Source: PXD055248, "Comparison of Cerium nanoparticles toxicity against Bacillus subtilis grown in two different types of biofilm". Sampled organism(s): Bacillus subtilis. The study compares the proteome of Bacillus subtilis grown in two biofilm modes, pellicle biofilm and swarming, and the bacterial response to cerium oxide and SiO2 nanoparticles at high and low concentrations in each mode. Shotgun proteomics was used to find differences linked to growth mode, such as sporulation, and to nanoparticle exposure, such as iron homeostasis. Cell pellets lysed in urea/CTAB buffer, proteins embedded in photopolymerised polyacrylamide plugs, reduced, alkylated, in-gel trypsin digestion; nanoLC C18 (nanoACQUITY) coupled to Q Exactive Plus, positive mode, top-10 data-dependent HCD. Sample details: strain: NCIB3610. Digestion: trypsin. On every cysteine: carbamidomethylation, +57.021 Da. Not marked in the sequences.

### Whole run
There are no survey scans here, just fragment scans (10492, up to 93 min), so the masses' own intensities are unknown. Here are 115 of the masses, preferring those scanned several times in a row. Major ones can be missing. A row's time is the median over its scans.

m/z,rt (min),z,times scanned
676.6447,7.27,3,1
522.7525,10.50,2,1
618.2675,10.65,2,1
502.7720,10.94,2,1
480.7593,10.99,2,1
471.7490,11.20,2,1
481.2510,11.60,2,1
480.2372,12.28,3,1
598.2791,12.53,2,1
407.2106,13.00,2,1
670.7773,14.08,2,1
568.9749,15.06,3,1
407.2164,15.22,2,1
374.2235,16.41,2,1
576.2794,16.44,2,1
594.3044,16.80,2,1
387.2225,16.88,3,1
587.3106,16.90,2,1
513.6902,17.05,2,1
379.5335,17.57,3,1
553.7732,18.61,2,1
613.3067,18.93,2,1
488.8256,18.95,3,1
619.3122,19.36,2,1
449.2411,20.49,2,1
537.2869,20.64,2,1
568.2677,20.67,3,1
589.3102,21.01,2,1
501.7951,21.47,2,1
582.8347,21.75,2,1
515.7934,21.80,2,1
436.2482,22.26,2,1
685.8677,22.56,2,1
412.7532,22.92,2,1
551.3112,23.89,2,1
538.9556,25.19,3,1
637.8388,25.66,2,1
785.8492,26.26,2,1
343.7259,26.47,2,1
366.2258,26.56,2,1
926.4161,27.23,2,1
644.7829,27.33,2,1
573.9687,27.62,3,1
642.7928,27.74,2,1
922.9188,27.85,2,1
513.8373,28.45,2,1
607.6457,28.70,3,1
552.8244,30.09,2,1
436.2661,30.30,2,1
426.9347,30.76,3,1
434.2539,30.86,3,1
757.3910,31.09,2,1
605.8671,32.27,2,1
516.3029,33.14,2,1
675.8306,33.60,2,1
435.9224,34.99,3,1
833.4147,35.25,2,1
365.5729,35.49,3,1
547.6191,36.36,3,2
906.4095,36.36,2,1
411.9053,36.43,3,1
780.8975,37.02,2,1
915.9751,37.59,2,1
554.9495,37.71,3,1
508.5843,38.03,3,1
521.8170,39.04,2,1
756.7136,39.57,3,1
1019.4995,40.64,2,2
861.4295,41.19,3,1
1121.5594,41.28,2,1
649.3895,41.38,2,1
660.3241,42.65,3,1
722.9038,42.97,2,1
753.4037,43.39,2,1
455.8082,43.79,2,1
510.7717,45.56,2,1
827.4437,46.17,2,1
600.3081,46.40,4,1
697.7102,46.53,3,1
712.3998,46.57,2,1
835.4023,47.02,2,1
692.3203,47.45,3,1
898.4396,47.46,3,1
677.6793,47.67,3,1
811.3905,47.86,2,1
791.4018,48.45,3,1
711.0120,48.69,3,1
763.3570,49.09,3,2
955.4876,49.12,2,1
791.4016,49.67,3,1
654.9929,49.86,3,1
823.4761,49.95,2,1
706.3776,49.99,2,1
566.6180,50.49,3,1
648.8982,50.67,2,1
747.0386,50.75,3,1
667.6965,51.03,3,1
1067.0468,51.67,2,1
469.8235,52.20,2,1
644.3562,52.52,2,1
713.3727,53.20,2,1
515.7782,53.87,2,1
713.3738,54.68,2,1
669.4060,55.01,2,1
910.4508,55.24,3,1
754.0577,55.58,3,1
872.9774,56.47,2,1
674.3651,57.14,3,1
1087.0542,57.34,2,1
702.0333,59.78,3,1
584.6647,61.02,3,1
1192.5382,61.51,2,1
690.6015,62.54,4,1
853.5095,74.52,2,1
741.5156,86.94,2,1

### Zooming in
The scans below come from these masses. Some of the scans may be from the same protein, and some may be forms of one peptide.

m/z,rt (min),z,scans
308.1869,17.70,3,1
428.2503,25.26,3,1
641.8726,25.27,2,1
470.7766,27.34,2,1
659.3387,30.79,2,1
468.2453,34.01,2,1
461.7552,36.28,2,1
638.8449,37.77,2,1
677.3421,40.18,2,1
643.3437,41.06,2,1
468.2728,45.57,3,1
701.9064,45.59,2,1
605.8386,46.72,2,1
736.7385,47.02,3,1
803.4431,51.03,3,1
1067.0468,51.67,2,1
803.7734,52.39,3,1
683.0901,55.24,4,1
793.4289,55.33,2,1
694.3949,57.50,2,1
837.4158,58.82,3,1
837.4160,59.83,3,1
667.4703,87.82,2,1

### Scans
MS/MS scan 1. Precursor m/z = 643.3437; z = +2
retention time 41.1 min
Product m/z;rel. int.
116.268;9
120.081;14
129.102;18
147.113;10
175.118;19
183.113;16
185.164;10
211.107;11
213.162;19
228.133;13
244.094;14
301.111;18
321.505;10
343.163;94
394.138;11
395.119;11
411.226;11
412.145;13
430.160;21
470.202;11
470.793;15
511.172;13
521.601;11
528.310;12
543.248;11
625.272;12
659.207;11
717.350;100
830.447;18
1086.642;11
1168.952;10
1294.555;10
Peak assignments:
- y(1)+, 147.113
- y(6)+, 717.350
- y(7)+, 830.447
- b(2)+, 228.133
- b(3)+, 343.163
- y(1)-H2O+, 129.102
- b(2)-NH3+, 211.107
- internal PGEW, 470.202
Peptide call: LNDIIPGEWTK - firm
From: Immunity protein YezG (yezG, C0H3X4)

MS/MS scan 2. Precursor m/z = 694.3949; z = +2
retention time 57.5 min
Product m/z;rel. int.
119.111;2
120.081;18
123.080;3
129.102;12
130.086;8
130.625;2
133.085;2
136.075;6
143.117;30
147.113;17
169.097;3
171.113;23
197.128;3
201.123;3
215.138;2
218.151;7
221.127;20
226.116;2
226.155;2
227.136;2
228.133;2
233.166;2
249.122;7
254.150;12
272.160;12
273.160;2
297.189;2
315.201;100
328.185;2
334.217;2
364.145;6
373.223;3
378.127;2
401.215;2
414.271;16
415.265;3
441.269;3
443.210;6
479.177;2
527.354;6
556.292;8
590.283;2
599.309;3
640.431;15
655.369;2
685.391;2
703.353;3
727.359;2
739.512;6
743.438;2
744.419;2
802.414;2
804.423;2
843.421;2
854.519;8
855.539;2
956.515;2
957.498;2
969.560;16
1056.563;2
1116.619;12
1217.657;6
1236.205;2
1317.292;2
Peak assignments:
- y(1)+, 147.113
- y(2)+, 218.151
- y(3)+, 315.201
- y(4)+, 414.271
- y(5)+, 527.354
- y(6)+, 640.431
- y(7)+, 739.512
- y(8)+, 854.519
- y(9)+, 969.560
- y(10)+, 1116.619
- y(11)+, 1217.657
- b(2)+, 171.113
- b(3)+, 272.160
- y(1)-H2O+, 129.102
- y(1)-NH3+, 130.086
- y(2)-NH3+, 201.123
- y(3)-H2O+, 297.189
- b(3)-H2O+, 254.150
- b(4)-H2O+, 401.215
- b(8)-H2O+, 843.421
- b(9)-H2O+, 956.515
- a(2)+, 143.117
- p-H2O++, 685.391
- internal PA, 169.097
- internal VP, 197.128
- internal LT, 215.138
- internal TF-CO, 221.127
- internal TF, 249.122
- internal DVL, 328.185
- internal FDD, 378.127
- internal DVLL, 441.269
- internal DDVL, 443.210
- internal TFDD, 479.177
- immonium F, 120.081
Peptide call: GLTFDDVLLVPAK - firm
From: Inosine-5'-monophosphate dehydrogenase (guaB, P21879)

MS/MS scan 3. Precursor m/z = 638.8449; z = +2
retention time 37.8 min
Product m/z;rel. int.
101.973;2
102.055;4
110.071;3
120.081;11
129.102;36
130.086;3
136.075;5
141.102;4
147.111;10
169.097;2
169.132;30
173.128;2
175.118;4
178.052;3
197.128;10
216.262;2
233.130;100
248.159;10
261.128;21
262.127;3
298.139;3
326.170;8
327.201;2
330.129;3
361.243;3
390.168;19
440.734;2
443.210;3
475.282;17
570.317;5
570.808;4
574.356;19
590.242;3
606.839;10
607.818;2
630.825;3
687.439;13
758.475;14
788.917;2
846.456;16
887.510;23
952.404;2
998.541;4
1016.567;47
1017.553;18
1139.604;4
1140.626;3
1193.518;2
Peak assignments:
- y(1)+, 147.111
- y(2)+, 248.159
- y(3)+, 361.243
- y(4)+, 475.282
- y(5)+, 574.356
- y(6)+, 687.439
- y(7)+, 758.475
- y(8)+, 887.510
- y(9)+, 1016.567
- b(2)+, 261.128
- b(3)+, 390.168
- b(5)+, 590.242
- y(1)-H2O+, 129.102
- y(1)-NH3+, 130.086
- y(9)-H2O+, 998.541
- b(2)-CH4SO+, 197.128
- b(3)-CH4SO+, 326.170
- a(2)+, 233.130
- p-CH4SO++, 606.839
- internal IVN, 327.201
- internal EEA, 330.129
- internal IEEA, 443.210
- immonium E, 102.055
Peptide call: M(ox)IEEAIVNLTK - firm
From: Uncharacterized isochorismatase family protein PncA (pncA, O32091)

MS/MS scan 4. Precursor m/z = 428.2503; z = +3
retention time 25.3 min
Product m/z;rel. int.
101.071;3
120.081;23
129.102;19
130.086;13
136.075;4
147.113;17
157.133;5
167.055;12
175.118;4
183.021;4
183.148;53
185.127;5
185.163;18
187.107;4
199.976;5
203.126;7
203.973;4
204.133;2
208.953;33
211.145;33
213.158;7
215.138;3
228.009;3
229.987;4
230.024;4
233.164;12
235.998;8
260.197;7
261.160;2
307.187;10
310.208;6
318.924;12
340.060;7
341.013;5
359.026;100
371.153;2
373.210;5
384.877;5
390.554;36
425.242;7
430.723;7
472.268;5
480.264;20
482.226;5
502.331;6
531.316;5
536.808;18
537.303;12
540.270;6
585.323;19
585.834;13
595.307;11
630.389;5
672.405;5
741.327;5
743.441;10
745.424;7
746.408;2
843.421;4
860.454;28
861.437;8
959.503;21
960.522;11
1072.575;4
Peak assignments:
- y(1)+, 147.113
- y(2)+, 260.197
- y(4)+, 502.331
- y(5)+, 630.389
- y(6)+, 745.424
- y(6)++, 373.210
- y(7)+, 860.454
- y(7)++, 430.723
- y(8)+, 959.503
- y(8)++, 480.264
- y(9)++, 536.808
- y(10)++, 585.323
- y(10)+++, 390.554
- b(2)+, 211.145
- y(1)-H2O+, 129.102
- y(1)-NH3+, 130.086
- y(5)-NH3++, 307.187
- y(7)-NH3+, 843.421
- a(2)+, 183.148
- internal PLVD, 425.242
- internal PLVDD, 540.270
- immonium Q, 101.071
Peptide call: LPLVDDQNKLK - firm
From: Inosine-5'-monophosphate dehydrogenase (guaB, P21879)

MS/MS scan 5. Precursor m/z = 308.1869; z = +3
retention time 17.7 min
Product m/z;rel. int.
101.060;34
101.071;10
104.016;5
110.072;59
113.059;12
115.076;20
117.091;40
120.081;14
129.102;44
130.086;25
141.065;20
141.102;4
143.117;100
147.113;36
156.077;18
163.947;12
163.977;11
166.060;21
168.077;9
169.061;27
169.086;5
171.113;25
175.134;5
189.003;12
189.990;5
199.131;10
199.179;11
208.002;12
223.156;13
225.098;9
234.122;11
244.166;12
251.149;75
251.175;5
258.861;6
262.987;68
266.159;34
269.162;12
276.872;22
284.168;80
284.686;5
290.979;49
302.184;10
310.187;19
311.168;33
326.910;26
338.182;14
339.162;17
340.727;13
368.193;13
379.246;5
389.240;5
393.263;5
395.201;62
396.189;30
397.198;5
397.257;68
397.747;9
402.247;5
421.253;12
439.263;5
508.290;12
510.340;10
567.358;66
Peak assignments:
- y(1)+, 147.113
- y(2)+, 284.168
- y(3)+, 397.257
- y(3)++, 199.131
- y(4)+, 510.340
- y(5)+, 567.358
- y(6)++, 340.727
- y(8)++, 397.747
- y(1)-H2O+, 129.102
- y(1)-NH3+, 130.086
- y(2)-H2O+, 266.159
- y(3)-H2O+, 379.246
- y(8)-NH3++, 389.240
- b(2)-H2O+, 168.077
- b(2)-NH3+, 169.061
- b(3)-H2O+, 225.098
- b(4)-H2O+, 338.182
- b(4)-NH3+, 339.162
- b(5)-H2O+, 395.201
- b(5)-NH3+, 396.189
- b(6)-H2O+, 508.290
- a(1)+, 101.071
- p-H2O+++, 302.184
- internal GL-CO, 143.117
- internal GL, 171.113
- internal IH-CO, 223.156
- internal IH, 251.149
- internal GIIH, 421.253
- immonium H, 110.072
Peptide call: QGGLGIIHK - firm
From: Inosine-5'-monophosphate dehydrogenase (guaB, P21879)

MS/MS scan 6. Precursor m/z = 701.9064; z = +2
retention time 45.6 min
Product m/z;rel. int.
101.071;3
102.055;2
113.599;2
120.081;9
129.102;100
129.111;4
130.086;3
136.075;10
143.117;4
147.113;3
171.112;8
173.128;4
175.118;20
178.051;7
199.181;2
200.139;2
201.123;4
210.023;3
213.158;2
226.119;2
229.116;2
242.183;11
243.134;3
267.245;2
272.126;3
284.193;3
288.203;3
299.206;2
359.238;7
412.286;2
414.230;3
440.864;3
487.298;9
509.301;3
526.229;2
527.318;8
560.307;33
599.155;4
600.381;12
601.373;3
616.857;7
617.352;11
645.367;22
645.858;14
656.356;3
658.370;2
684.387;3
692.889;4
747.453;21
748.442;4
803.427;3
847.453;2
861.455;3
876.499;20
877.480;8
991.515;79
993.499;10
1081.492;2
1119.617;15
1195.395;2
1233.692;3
Peak assignments:
- y(1)+, 175.118
- y(2)+, 288.203
- y(3)+, 359.238
- y(4)+, 487.298
- y(5)+, 600.381
- y(6)+, 747.453
- y(7)+, 876.499
- y(8)+, 991.515
- y(9)+, 1119.617
- y(9)++, 560.307
- y(10)++, 616.857
- y(11)++, 645.367
- b(2)+, 171.112
- b(3)+, 284.193
- b(4)+, 412.286
- b(5)+, 527.318
- b(6)+, 656.356
- b(7)+, 803.427
- b(5)-H2O+, 509.301
- a(2)+, 143.117
- p-H2O++, 692.889
- internal LK, 242.183
- internal GLK, 299.206
- internal GLKD, 414.230
- immonium Q, 101.071
- immonium E, 102.055
- immonium F, 120.081
- immonium R, 129.111
Peptide call: IGLKDEFLQAIR - firm
From: Uncharacterized protein YjjA (yjjA, O34394)

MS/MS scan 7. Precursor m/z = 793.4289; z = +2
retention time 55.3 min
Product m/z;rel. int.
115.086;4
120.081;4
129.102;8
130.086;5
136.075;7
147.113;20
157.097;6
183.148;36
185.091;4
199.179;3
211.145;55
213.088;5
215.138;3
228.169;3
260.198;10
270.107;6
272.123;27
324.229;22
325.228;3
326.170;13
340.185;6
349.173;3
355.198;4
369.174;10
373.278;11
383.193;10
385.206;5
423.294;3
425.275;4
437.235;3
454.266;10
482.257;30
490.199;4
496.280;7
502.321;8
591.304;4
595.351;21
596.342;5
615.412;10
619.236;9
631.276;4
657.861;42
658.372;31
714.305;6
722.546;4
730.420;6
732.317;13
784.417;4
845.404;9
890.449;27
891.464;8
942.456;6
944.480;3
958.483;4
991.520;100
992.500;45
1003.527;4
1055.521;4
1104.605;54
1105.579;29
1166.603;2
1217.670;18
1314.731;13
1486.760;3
Peak assignments:
- y(1)+, 147.113
- y(2)+, 260.198
- y(3)+, 373.278
- y(4)+, 502.321
- y(5)+, 615.412
- y(6)+, 730.420
- y(7)+, 890.449
- y(8)+, 991.520
- y(9)+, 1104.605
- y(10)+, 1217.670
- y(11)+, 1314.731
- y(11)++, 657.861
- y(13)+, 1486.760
- b(2)+, 157.097
- b(3)+, 272.123
- b(4)+, 369.174
- b(5)+, 482.257
- b(6)+, 595.351
- y(1)-NH3+, 130.086
- a(2)+, 129.102
- a(5)+, 454.266
- p-H2O++, 784.417
- internal PL-CO, 183.148
- internal DP-CO, 185.091
- internal PL, 211.145
- internal DP, 213.088
- internal IT, 215.138
- internal GDP, 270.107
- internal PLI, 324.229
- internal DPL, 326.170
- internal GDPL, 383.193
- internal PLIT, 425.275
Peptide call: VGDPLITCDLELIK - firm
From: Phosphotransferase enzyme IIA component PtsA (ptsA, P50829)

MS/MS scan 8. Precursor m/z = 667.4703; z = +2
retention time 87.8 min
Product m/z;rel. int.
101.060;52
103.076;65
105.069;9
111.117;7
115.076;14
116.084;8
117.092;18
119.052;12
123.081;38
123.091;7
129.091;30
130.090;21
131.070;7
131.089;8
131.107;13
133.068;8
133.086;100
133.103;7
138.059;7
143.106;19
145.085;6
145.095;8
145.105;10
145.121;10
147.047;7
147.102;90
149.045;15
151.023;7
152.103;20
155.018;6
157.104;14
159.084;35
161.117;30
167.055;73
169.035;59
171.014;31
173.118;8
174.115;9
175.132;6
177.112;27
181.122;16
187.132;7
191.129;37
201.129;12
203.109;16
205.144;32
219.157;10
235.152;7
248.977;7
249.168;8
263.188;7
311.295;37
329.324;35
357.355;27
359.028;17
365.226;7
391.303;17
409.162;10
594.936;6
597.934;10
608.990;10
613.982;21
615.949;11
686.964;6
Peak assignments: none
Peptide call: no confident match

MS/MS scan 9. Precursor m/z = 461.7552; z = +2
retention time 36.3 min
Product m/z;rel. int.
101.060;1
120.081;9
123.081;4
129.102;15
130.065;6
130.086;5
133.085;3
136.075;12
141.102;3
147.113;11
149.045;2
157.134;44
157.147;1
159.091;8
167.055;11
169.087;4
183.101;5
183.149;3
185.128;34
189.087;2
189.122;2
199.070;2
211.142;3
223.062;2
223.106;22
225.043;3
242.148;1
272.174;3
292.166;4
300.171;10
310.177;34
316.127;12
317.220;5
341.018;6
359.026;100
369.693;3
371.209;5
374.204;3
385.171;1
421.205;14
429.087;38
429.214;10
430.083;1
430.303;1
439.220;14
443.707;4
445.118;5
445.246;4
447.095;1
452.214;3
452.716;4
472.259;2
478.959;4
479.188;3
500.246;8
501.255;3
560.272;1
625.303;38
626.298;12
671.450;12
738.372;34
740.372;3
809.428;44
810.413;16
Peak assignments:
- y(1)+, 147.113
- y(2)+, 310.177
- y(3)+, 439.220
- y(4)+, 625.303
- y(5)+, 738.372
- y(5)++, 369.693
- y(6)+, 809.428
- b(2)+, 185.128
- y(1)-H2O+, 129.102
- y(1)-NH3+, 130.086
- y(2)-H2O+, 292.166
- y(3)-H2O+, 421.205
- a(2)+, 157.134
- internal IW-CO, 272.174
- internal IW, 300.171
- internal WE, 316.127
- internal AIW, 371.209
- internal IWE, 429.214
- immonium Y, 136.075
- immonium W, 159.091
Peptide call: IAIWEYK - firm
From: Immunity protein YezG (yezG, C0H3X4)

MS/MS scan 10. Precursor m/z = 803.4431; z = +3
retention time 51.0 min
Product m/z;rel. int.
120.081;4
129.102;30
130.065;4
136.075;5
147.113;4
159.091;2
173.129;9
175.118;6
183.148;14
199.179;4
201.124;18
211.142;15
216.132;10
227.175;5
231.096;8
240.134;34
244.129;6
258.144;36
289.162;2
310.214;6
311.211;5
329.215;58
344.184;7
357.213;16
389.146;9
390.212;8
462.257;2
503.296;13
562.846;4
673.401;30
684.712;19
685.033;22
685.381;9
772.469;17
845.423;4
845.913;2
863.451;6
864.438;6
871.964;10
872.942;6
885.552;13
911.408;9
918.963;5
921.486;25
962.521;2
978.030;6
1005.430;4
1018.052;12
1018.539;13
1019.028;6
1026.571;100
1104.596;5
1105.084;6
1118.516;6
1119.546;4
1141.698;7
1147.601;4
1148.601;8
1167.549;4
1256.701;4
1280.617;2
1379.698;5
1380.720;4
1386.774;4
Peak assignments:
- y(1)+, 175.118
- y(2)+, 289.162
- y(3)+, 390.212
- y(4)+, 503.296
- y(6)+, 673.401
- y(7)+, 772.469
- y(8)+, 885.552
- y(10)+, 1141.698
- y(15)++, 871.964
- y(16)++, 921.486
- y(17)++, 978.030
- y(18)++, 1026.571
- y(20)++, 1104.596
- b(2)+, 201.124
- b(3)+, 258.144
- b(4)+, 357.213
- y(10)-NH3++, 562.846
- y(15)-NH3++, 863.451
- y(18)-NH3++, 1018.052
- b(3)-H2O+, 240.134
- a(2)+, 173.129
- internal PI-CO, 183.148
- internal II-CO, 199.179
- internal PI, 211.142
- internal II, 227.175
- internal SGV, 244.129
- internal VPI, 310.214
Peptide call: ISGVPIVNNEEDQKLVGIITNR - firm
From: Inosine-5'-monophosphate dehydrogenase (guaB, P21879)

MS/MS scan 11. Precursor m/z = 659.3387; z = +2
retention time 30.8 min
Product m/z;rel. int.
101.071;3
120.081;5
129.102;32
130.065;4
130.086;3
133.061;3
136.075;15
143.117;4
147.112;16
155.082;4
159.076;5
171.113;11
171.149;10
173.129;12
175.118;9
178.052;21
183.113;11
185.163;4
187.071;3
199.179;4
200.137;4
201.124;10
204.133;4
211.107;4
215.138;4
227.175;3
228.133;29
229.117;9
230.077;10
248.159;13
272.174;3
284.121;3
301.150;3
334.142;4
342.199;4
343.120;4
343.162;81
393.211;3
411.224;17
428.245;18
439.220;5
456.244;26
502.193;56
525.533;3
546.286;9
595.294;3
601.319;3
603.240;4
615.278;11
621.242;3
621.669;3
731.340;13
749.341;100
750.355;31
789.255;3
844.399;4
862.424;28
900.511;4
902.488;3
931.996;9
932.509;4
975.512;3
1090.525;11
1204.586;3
Against scan 1, the neutral mass is about 31.99 Da heavier. The peaks in common include scan 1's b(2)+, b(3)+ and y(1)+. Moved by the same mass: scan 1's y(6)+ to 749.341, y(7)+ to 862.424.
Peak assignments:
- y(1)+, 147.112
- y(2)+, 248.159
- y(6)+, 749.341
- y(7)+, 862.424
- y(8)+, 975.512
- y(9)+, 1090.525
- y(10)+, 1204.586
- b(2)+, 228.133
- b(3)+, 343.162
- b(4)+, 456.244
- y(1)-H2O+, 129.102
- y(1)-NH3+, 130.086
- y(6)-H2O+, 731.340
- b(2)-NH3+, 211.107
- b(4)-NH3+, 439.220
- a(2)+, 200.137
- a(4)+, 428.245
- internal PG, 155.082
- internal GE-CO, 159.076
- internal GE, 187.071
- internal II-CO, 199.179
- internal DI-CO, 201.124
- internal II, 227.175
- internal DI, 229.117
- internal ND, 230.077
- internal PGE, 284.121
- internal DII, 342.199
- internal PGEW(diox), 502.193
- internal PGEW(diox)T, 603.240
Peptide call: LNDIIPGEW(diox)TK - good
From: Immunity protein YezG (yezG, C0H3X4)

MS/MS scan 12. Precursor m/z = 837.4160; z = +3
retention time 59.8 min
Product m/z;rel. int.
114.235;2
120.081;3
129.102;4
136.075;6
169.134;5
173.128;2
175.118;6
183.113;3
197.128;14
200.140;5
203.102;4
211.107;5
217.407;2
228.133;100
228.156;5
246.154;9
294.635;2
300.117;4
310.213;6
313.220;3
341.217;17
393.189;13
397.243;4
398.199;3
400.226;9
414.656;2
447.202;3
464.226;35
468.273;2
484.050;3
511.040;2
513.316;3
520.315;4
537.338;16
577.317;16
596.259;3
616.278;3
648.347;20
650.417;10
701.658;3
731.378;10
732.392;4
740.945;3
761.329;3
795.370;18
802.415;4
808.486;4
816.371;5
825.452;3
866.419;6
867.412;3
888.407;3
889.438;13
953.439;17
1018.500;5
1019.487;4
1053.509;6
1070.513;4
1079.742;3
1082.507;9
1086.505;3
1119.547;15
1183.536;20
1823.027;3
Peak assignments:
- y(1)+, 175.118
- y(2)+, 246.154
- y(7)+, 795.370
- y(7)++, 398.199
- y(8)+, 866.419
- y(9)+, 953.439
- y(10)+, 1082.507
- y(11)+, 1183.536
- b(2)+, 228.133
- b(3)+, 341.217
- b(5)+, 537.338
- b(6)+, 650.417
- b(8)+, 808.486
- b(2)-NH3+, 211.107
- b(5)-NH3+, 520.315
- a(2)+, 200.140
- a(3)+, 313.220
- internal PV-CO, 169.134
- internal PV, 197.128
- internal IPV, 310.213
- internal PVIS, 397.243
Peptide call: LNIPVISAGM(ox)DTVTESAM(diox)AIAMAR - tentative; or LNIPVISAGM(ox)DTVTESAMAIAM(diox)AR - speculative
From: Inosine-5'-monophosphate dehydrogenase (guaB, P21879)

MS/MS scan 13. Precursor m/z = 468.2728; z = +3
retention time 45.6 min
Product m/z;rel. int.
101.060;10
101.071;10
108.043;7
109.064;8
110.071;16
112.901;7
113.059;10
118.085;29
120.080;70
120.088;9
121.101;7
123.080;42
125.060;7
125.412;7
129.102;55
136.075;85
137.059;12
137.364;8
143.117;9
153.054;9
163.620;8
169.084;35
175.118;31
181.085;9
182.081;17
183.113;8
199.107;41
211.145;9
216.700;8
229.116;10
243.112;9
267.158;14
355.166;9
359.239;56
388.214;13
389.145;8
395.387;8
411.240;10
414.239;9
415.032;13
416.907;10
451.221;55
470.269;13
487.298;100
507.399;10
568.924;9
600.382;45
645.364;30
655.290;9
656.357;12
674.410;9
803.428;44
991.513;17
Same neutral mass as scan 6, at another charge and at about the same time. The peaks in common include that scan's b(6)+, b(7)+, y(1)+, y(3)+, y(4)+, y(5)+, y(8)+ and y(11)++.
Peak assignments:
- y(1)+, 175.118
- y(3)+, 359.239
- y(4)+, 487.298
- y(5)+, 600.382
- y(8)+, 991.513
- y(11)++, 645.364
- b(6)+, 656.357
- b(7)+, 803.428
- y(4)-NH3+, 470.269
- a(2)+, 143.117
- immonium Q, 101.071
- immonium F, 120.080
Peptide call: IGLKDEFLQAIR - firm
From: Uncharacterized protein YjjA (yjjA, O34394)

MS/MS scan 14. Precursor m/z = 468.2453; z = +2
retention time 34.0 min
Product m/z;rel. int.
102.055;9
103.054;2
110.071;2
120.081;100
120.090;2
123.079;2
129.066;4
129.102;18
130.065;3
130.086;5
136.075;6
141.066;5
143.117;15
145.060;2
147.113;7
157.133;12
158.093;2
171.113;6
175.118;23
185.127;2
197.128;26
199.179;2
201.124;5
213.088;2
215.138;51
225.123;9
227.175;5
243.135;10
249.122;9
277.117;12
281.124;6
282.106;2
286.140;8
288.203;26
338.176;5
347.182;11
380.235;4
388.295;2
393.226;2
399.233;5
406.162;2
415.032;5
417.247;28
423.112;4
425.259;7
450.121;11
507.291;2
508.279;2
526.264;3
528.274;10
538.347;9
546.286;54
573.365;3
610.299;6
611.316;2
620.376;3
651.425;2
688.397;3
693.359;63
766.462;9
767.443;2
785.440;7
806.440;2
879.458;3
Peak assignments:
- y(1)+, 175.118
- y(2)+, 288.203
- y(3)+, 417.247
- y(4)+, 546.286
- y(5)+, 693.359
- y(5)++, 347.182
- y(6)+, 806.440
- b(2)+, 243.135
- y(1)-NH3+, 158.093
- y(3)-H2O+, 399.233
- y(4)-H2O+, 528.274
- y(5)-H2O++, 338.176
- b(2)-H2O+, 225.123
- a(1)+, 102.055
- a(2)+, 215.138
- internal FE-CO, 249.122
- internal FE, 277.117
- internal FEE, 406.162
- immonium F, 120.081
Peptide call: ELFEELR - firm
From: Immunity protein YezG (yezG, C0H3X4)

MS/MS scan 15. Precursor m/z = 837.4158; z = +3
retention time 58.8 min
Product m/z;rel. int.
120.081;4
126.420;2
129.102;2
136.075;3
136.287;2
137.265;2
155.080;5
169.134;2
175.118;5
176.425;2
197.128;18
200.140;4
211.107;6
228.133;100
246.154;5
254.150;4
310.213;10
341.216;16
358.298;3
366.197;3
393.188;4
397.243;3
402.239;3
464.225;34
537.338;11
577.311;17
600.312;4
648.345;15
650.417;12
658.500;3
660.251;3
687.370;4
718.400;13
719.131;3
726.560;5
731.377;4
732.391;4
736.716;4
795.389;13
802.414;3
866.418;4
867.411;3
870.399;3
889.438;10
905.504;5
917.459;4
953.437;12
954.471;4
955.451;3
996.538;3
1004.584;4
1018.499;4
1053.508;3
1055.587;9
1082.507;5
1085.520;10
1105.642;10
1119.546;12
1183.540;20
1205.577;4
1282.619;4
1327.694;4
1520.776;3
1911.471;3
Peak assignments:
- y(1)+, 175.118
- y(2)+, 246.154
- y(7)+, 795.389
- y(8)+, 866.418
- y(9)+, 953.437
- y(10)+, 1082.507
- y(11)+, 1183.540
- y(12)+, 1282.619
- y(21)++, 1085.520
- b(2)+, 228.133
- b(3)+, 341.216
- b(5)+, 537.338
- b(6)+, 650.417
- b(13)+, 1327.694
- y(21)-CH4SO++, 1053.508
- b(2)-NH3+, 211.107
- a(2)+, 200.140
- internal PV-CO, 169.134
- internal PV, 197.128
- internal IPV, 310.213
- internal PVIS, 397.243
Peptide call: LNIPVISAGM(ox)DTVTESAM(diox)AIAMAR - tentative; or LNIPVISAGM(ox)DTVTESAMAIAM(diox)AR - tentative
From: Inosine-5'-monophosphate dehydrogenase (guaB, P21879)

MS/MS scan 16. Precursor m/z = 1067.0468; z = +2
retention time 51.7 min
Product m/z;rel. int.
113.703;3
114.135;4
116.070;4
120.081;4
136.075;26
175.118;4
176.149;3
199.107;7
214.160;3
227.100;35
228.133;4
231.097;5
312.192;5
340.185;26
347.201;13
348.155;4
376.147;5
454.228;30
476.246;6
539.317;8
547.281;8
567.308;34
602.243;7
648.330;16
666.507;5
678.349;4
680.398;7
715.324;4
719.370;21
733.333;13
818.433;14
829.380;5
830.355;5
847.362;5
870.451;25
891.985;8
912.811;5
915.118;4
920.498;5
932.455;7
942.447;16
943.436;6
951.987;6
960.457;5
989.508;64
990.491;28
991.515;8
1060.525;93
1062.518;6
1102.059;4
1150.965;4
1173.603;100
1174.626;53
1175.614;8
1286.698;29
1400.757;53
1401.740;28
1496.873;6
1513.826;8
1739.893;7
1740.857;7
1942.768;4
Peak assignments:
- y(1)+, 175.118
- y(3)+, 347.201
- y(4)+, 476.246
- y(5)+, 547.281
- y(6)+, 648.330
- y(7)+, 719.370
- y(8)+, 818.433
- y(10)+, 989.508
- y(11)+, 1060.525
- y(12)+, 1173.603
- y(13)+, 1286.698
- y(14)+, 1400.757
- y(15)+, 1513.826
- y(17)++, 870.451
- y(18)++, 951.987
- b(2)+, 231.097
- b(6)+, 733.333
- b(8)+, 960.457
- b(3)-H2O+, 376.147
- b(5)-H2O+, 602.243
- b(6)-H2O+, 715.324
- b(7)-H2O+, 829.380
- b(7)-NH3+, 830.355
- b(8)-H2O+, 942.447
- b(8)-NH3+, 943.436
- internal PE-CO, 199.107
- internal PE, 227.100
- internal LN, 228.133
- internal PEL, 340.185
- internal PELN, 454.228
- internal PELNI, 567.308
- internal PELNII, 680.398
- immonium Y, 136.075
Peptide call: ETYPELNIIAGNVATAEATR - firm
From: Inosine-5'-monophosphate dehydrogenase (guaB, P21879)

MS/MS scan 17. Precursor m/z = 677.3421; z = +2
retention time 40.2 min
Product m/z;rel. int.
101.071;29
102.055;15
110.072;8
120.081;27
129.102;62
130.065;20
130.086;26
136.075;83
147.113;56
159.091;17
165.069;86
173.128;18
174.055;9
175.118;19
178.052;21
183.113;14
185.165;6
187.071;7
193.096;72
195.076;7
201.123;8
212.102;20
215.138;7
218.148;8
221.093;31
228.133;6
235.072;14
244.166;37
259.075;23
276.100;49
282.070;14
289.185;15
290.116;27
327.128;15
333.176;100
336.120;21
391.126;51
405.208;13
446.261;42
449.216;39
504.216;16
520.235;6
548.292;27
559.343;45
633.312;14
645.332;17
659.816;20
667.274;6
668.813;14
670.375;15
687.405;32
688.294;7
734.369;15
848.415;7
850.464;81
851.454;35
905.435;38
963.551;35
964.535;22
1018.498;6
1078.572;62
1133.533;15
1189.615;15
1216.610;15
Peak assignments:
- y(1)+, 147.113
- y(3)+, 333.176
- y(4)+, 446.261
- y(5)+, 559.343
- y(6)+, 687.405
- y(7)+, 850.464
- y(8)+, 963.551
- y(9)+, 1078.572
- b(2)+, 276.100
- b(3)+, 391.126
- b(4)+, 504.216
- b(5)+, 667.274
- y(1)-H2O+, 129.102
- y(1)-NH3+, 130.086
- y(6)-NH3+, 670.375
- y(10)-NH3+, 1189.615
- b(2)-CH4SO+, 212.102
- b(2)-NH3+, 259.075
- b(3)-CH4SO+, 327.128
- internal GE, 187.071
- internal QDLY, 520.235
- immonium Q, 101.071
- immonium E, 102.055
- immonium Y, 136.075
Peptide call: M(ox)QDLYQLIGEK - firm
From: Immunity protein YezG (yezG, C0H3X4)

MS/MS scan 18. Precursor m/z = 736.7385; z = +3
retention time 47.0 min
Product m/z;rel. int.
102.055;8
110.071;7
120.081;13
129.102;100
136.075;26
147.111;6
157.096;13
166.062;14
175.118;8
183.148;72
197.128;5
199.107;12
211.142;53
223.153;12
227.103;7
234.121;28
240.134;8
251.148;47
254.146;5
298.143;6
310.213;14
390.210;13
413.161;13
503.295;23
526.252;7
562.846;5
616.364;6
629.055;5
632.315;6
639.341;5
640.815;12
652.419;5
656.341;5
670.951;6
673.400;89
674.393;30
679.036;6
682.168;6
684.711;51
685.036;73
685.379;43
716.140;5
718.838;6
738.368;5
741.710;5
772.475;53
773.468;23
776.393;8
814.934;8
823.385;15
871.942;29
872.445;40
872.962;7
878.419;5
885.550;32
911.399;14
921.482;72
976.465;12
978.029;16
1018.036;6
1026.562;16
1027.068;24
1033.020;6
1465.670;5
Against scan 10, the neutral mass is about 200.11 Da lighter. Recurring here: scan 10's y(3)+, y(4)+, y(6)+, y(7)+, y(8)+, y(16)++, y(17)++ and y(18)++. Moved by the same mass: that scan's b(4)+ to 157.096 (b(2)+ here).
Peak assignments:
- y(1)+, 175.118
- y(3)+, 390.210
- y(4)+, 503.295
- y(6)+, 673.400
- y(7)+, 772.475
- y(8)+, 885.550
- y(14)++, 814.934
- y(15)++, 871.942
- y(16)++, 921.482
- y(17)++, 978.029
- y(18)++, 1026.562
- y(18)+++, 684.711
- b(2)+, 157.096
- b(3)+, 254.146
- y(10)-NH3++, 562.846
- y(18)-NH3++, 1018.036
- a(2)+, 129.102
- internal VPI, 310.213
- immonium E, 102.055
- y(15)++ 13C, 872.445
- y(18)++ 13C, 1027.068
Peptide call: GVPIVNNEEDQKLVGIITNR - firm
From: Inosine-5'-monophosphate dehydrogenase (guaB, P21879)

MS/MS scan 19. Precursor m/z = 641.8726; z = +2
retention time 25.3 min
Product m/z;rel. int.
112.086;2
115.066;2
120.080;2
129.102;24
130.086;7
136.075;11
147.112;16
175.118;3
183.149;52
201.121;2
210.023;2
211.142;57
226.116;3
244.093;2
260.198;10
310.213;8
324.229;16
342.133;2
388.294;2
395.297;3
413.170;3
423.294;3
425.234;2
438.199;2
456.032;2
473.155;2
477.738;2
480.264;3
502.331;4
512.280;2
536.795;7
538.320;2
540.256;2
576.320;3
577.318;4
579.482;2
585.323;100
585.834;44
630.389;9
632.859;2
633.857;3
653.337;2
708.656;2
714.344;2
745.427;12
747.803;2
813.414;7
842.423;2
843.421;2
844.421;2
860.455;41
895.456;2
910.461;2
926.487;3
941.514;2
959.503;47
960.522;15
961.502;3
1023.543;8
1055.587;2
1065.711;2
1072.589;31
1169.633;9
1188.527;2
The same neutral mass as scan 4, at another charge and at about the same time. The peaks in common include that scan's y(4)+, y(5)+, y(6)+, y(7)+, y(8)+, y(8)++, y(9)++ and y(10)++.
Peak assignments:
- y(1)+, 147.112
- y(2)+, 260.198
- y(3)+, 388.294
- y(4)+, 502.331
- y(5)+, 630.389
- y(6)+, 745.427
- y(7)+, 860.455
- y(8)+, 959.503
- y(8)++, 480.264
- y(9)+, 1072.589
- y(9)++, 536.795
- y(10)+, 1169.633
- y(10)++, 585.323
- b(2)+, 211.142
- b(3)+, 324.229
- b(4)+, 423.294
- b(5)+, 538.320
- b(6)+, 653.337
- b(8)+, 895.456
- b(9)+, 1023.543
- b(9)++, 512.280
- y(1)-H2O+, 129.102
- y(1)-NH3+, 130.086
- y(7)-H2O+, 842.423
- y(7)-NH3+, 843.421
- y(8)-H2O+, 941.514
- y(9)-NH3+, 1055.587
- y(10)-H2O++, 576.320
- a(2)+, 183.149
- a(4)+, 395.297
- p-H2O++, 632.859
- internal DQ, 244.093
- internal PLV, 310.213
- internal PLVD, 425.234
- y(7)-NH3+ 13C, 844.421
Peptide call: LPLVDDQNKLK - firm
From: Inosine-5'-monophosphate dehydrogenase (guaB, P21879)

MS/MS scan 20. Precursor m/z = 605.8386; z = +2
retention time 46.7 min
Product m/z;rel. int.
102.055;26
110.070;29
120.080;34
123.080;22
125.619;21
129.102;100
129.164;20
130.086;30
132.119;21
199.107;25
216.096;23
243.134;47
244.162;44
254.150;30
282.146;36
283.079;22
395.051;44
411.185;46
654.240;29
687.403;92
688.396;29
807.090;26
Peak assignments: none
Peptide call: unknown

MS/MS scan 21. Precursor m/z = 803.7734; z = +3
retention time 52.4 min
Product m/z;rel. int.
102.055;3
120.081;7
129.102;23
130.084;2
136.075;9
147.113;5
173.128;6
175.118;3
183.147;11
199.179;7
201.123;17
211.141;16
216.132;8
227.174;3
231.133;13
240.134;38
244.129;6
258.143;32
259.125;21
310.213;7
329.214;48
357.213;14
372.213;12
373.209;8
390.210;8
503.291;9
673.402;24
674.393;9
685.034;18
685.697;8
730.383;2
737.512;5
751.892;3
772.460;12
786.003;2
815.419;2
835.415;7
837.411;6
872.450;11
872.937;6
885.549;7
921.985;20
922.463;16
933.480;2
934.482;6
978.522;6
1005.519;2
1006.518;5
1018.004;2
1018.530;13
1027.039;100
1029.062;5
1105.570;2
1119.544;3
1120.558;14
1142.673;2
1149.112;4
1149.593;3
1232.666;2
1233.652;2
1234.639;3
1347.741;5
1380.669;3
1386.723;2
Compared with scan 10, this peptide measures about 0.99 Da heavier. Shared peaks include that scan's b(3)+, b(4)+, y(1)+, y(3)+, y(4)+, y(6)+, y(7)+ and y(8)+. Moved by the same mass, divided by the ion's charge: scan 10's y(10)+ to 1142.673, y(15)++ to 872.450, y(16)++ to 921.985, y(17)++ to 978.522.
Peak assignments:
- y(1)+, 175.118
- y(3)+, 390.210
- y(4)+, 503.291
- y(6)+, 673.402
- y(7)+, 772.460
- y(8)+, 885.549
- y(10)+, 1142.673
- y(14)++, 815.419
- y(15)++, 872.450
- y(16)++, 921.985
- y(17)++, 978.522
- y(18)++, 1027.039
- b(2)+, 201.123
- b(3)+, 258.143
- b(4)+, 357.213
- y(18)-NH3++, 1018.530
- b(3)-H2O+, 240.134
- b(10)-H2O+, 1005.519
- b(10)-NH3+, 1006.518
- a(2)+, 173.128
- internal II-CO, 199.179
- internal II, 227.174
- internal SGV, 244.129
- internal VPI, 310.213
- immonium E, 102.055
Peptide call: ISGVPIVNNEEDQ(deam)KLVGIITNR - fair; or ISGVPIVNN(deam)EEDQKLVGIITNR - speculative
From: Inosine-5'-monophosphate dehydrogenase (guaB, P21879)

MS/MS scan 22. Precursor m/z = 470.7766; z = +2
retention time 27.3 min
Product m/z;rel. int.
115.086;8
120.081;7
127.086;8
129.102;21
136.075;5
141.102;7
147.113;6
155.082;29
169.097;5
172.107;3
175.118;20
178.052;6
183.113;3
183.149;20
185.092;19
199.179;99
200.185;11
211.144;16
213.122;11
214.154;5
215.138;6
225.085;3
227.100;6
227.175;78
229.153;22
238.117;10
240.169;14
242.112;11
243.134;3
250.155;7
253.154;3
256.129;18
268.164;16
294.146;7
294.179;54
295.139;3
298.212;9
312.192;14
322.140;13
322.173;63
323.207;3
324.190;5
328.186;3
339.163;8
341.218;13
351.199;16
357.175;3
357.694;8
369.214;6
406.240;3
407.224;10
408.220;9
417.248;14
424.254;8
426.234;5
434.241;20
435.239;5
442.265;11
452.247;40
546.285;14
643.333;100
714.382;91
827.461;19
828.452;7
Peak assignments:
- y(1)+, 175.118
- y(3)+, 417.248
- y(4)+, 546.285
- y(5)+, 643.333
- y(5)++, 322.173
- y(6)+, 714.382
- y(6)++, 357.694
- y(7)+, 827.461
- b(2)+, 227.175
- b(3)+, 298.212
- a(2)+, 199.179
- internal AP-CO, 141.102
- internal AP, 169.097
- internal EI-CO, 215.138
- internal PE, 227.100
- internal EI, 243.134
Peptide call: LLAPEIER - firm
From: Uncharacterized protein YjjA (yjjA, O34394)

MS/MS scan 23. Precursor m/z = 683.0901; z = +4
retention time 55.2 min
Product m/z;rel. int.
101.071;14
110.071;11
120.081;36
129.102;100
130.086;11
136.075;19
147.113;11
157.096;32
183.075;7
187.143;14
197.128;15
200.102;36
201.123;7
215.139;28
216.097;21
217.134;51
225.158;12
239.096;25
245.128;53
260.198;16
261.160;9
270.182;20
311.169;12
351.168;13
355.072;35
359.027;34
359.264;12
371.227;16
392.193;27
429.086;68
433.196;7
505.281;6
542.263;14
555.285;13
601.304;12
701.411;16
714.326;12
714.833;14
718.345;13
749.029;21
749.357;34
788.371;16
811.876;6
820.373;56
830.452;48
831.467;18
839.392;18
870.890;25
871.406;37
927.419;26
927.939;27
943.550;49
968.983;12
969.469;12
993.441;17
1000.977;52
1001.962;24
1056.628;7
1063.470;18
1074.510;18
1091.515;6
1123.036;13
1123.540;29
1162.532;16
Peak assignments:
- y(1)+, 147.113
- y(3)+, 351.168
- y(5)+, 601.304
- y(9)+, 1063.470
- y(14)++, 820.373
- y(15)++, 870.890
- y(17)++, 1000.977
- y(18)++, 1074.510
- y(19)++, 1123.036
- y(19)+++, 749.029
- b(2)+, 157.096
- b(3)+, 270.182
- b(4)+, 371.227
- y(1)-NH3+, 130.086
- y(7)-H2O++, 392.193
- y(14)-NH3++, 811.876
- y(17)-CH4SO++, 968.983
- a(2)+, 129.102
- internal PFFL, 505.281
- immonium Q, 101.071
- immonium H, 110.071
- immonium F, 120.081
- y(19)+++ 13C, 749.357
- y(19)++ 13C, 1123.540
Peptide call: GVITNPFFLTPDHQVFDAEHLM(ox)GK - firm
From: Inosine-5'-monophosphate dehydrogenase (guaB, P21879)

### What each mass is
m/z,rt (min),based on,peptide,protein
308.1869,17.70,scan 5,QGGLGIIHK,guaB
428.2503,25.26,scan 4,LPLVDDQNKLK,guaB
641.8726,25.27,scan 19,LPLVDDQNKLK,guaB
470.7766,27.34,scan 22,LLAPEIER,yjjA
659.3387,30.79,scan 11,LNDIIPGEW(diox)TK,yezG
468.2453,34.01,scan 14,ELFEELR,yezG
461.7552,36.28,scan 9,IAIWEYK,yezG
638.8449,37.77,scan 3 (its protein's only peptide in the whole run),M(ox)IEEAIVNLTK,pncA (rests on one peptide)
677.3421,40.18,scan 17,M(ox)QDLYQLIGEK,yezG
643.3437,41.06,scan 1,LNDIIPGEWTK,yezG
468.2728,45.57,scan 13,IGLKDEFLQAIR,yjjA
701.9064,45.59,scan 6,IGLKDEFLQAIR,yjjA
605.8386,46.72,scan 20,unlabelled,-
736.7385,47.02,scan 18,GVPIVNNEEDQKLVGIITNR,guaB
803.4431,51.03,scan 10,ISGVPIVNNEEDQKLVGIITNR,guaB
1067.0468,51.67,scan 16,ETYPELNIIAGNVATAEATR,guaB
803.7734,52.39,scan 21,ISGVPIVNNEEDQ(deam)KLVGIITNR (site uncertain),guaB
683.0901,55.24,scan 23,GVITNPFFLTPDHQVFDAEHLM(ox)GK,guaB
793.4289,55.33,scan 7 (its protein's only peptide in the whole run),VGDPLITCDLELIK,ptsA (rests on one peptide)
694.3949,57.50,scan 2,GLTFDDVLLVPAK,guaB
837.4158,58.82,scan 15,LNIPVISAGM(ox)DTVTESAM(diox)AIAMAR (site uncertain),guaB
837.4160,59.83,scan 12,LNIPVISAGM(ox)DTVTESAM(diox)AIAMAR (site uncertain),guaB
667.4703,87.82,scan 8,unlabelled,-

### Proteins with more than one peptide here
- Scans 1, 9, 11, 14 and 17: 4 peptides of Immunity protein YezG (yezG, C0H3X4). These scans cover residues 1-22, 74-80 and 124-130 of its 151 residues.
- Scans 2, 4, 5, 10, 12, 15, 16, 18, 19, 21 and 23: 8 peptides of Inosine-5'-monophosphate dehydrogenase (guaB, P21879). These scans cover residues 10-22, 42-74, 94-117, 120-141, 186-196 and 269-288 of its 488 residues.
- Scans 6, 13 and 22: 2 peptides of Uncharacterized protein YjjA (yjjA, O34394). These scans cover residues 81-92 and 247-254 of its 270 residues.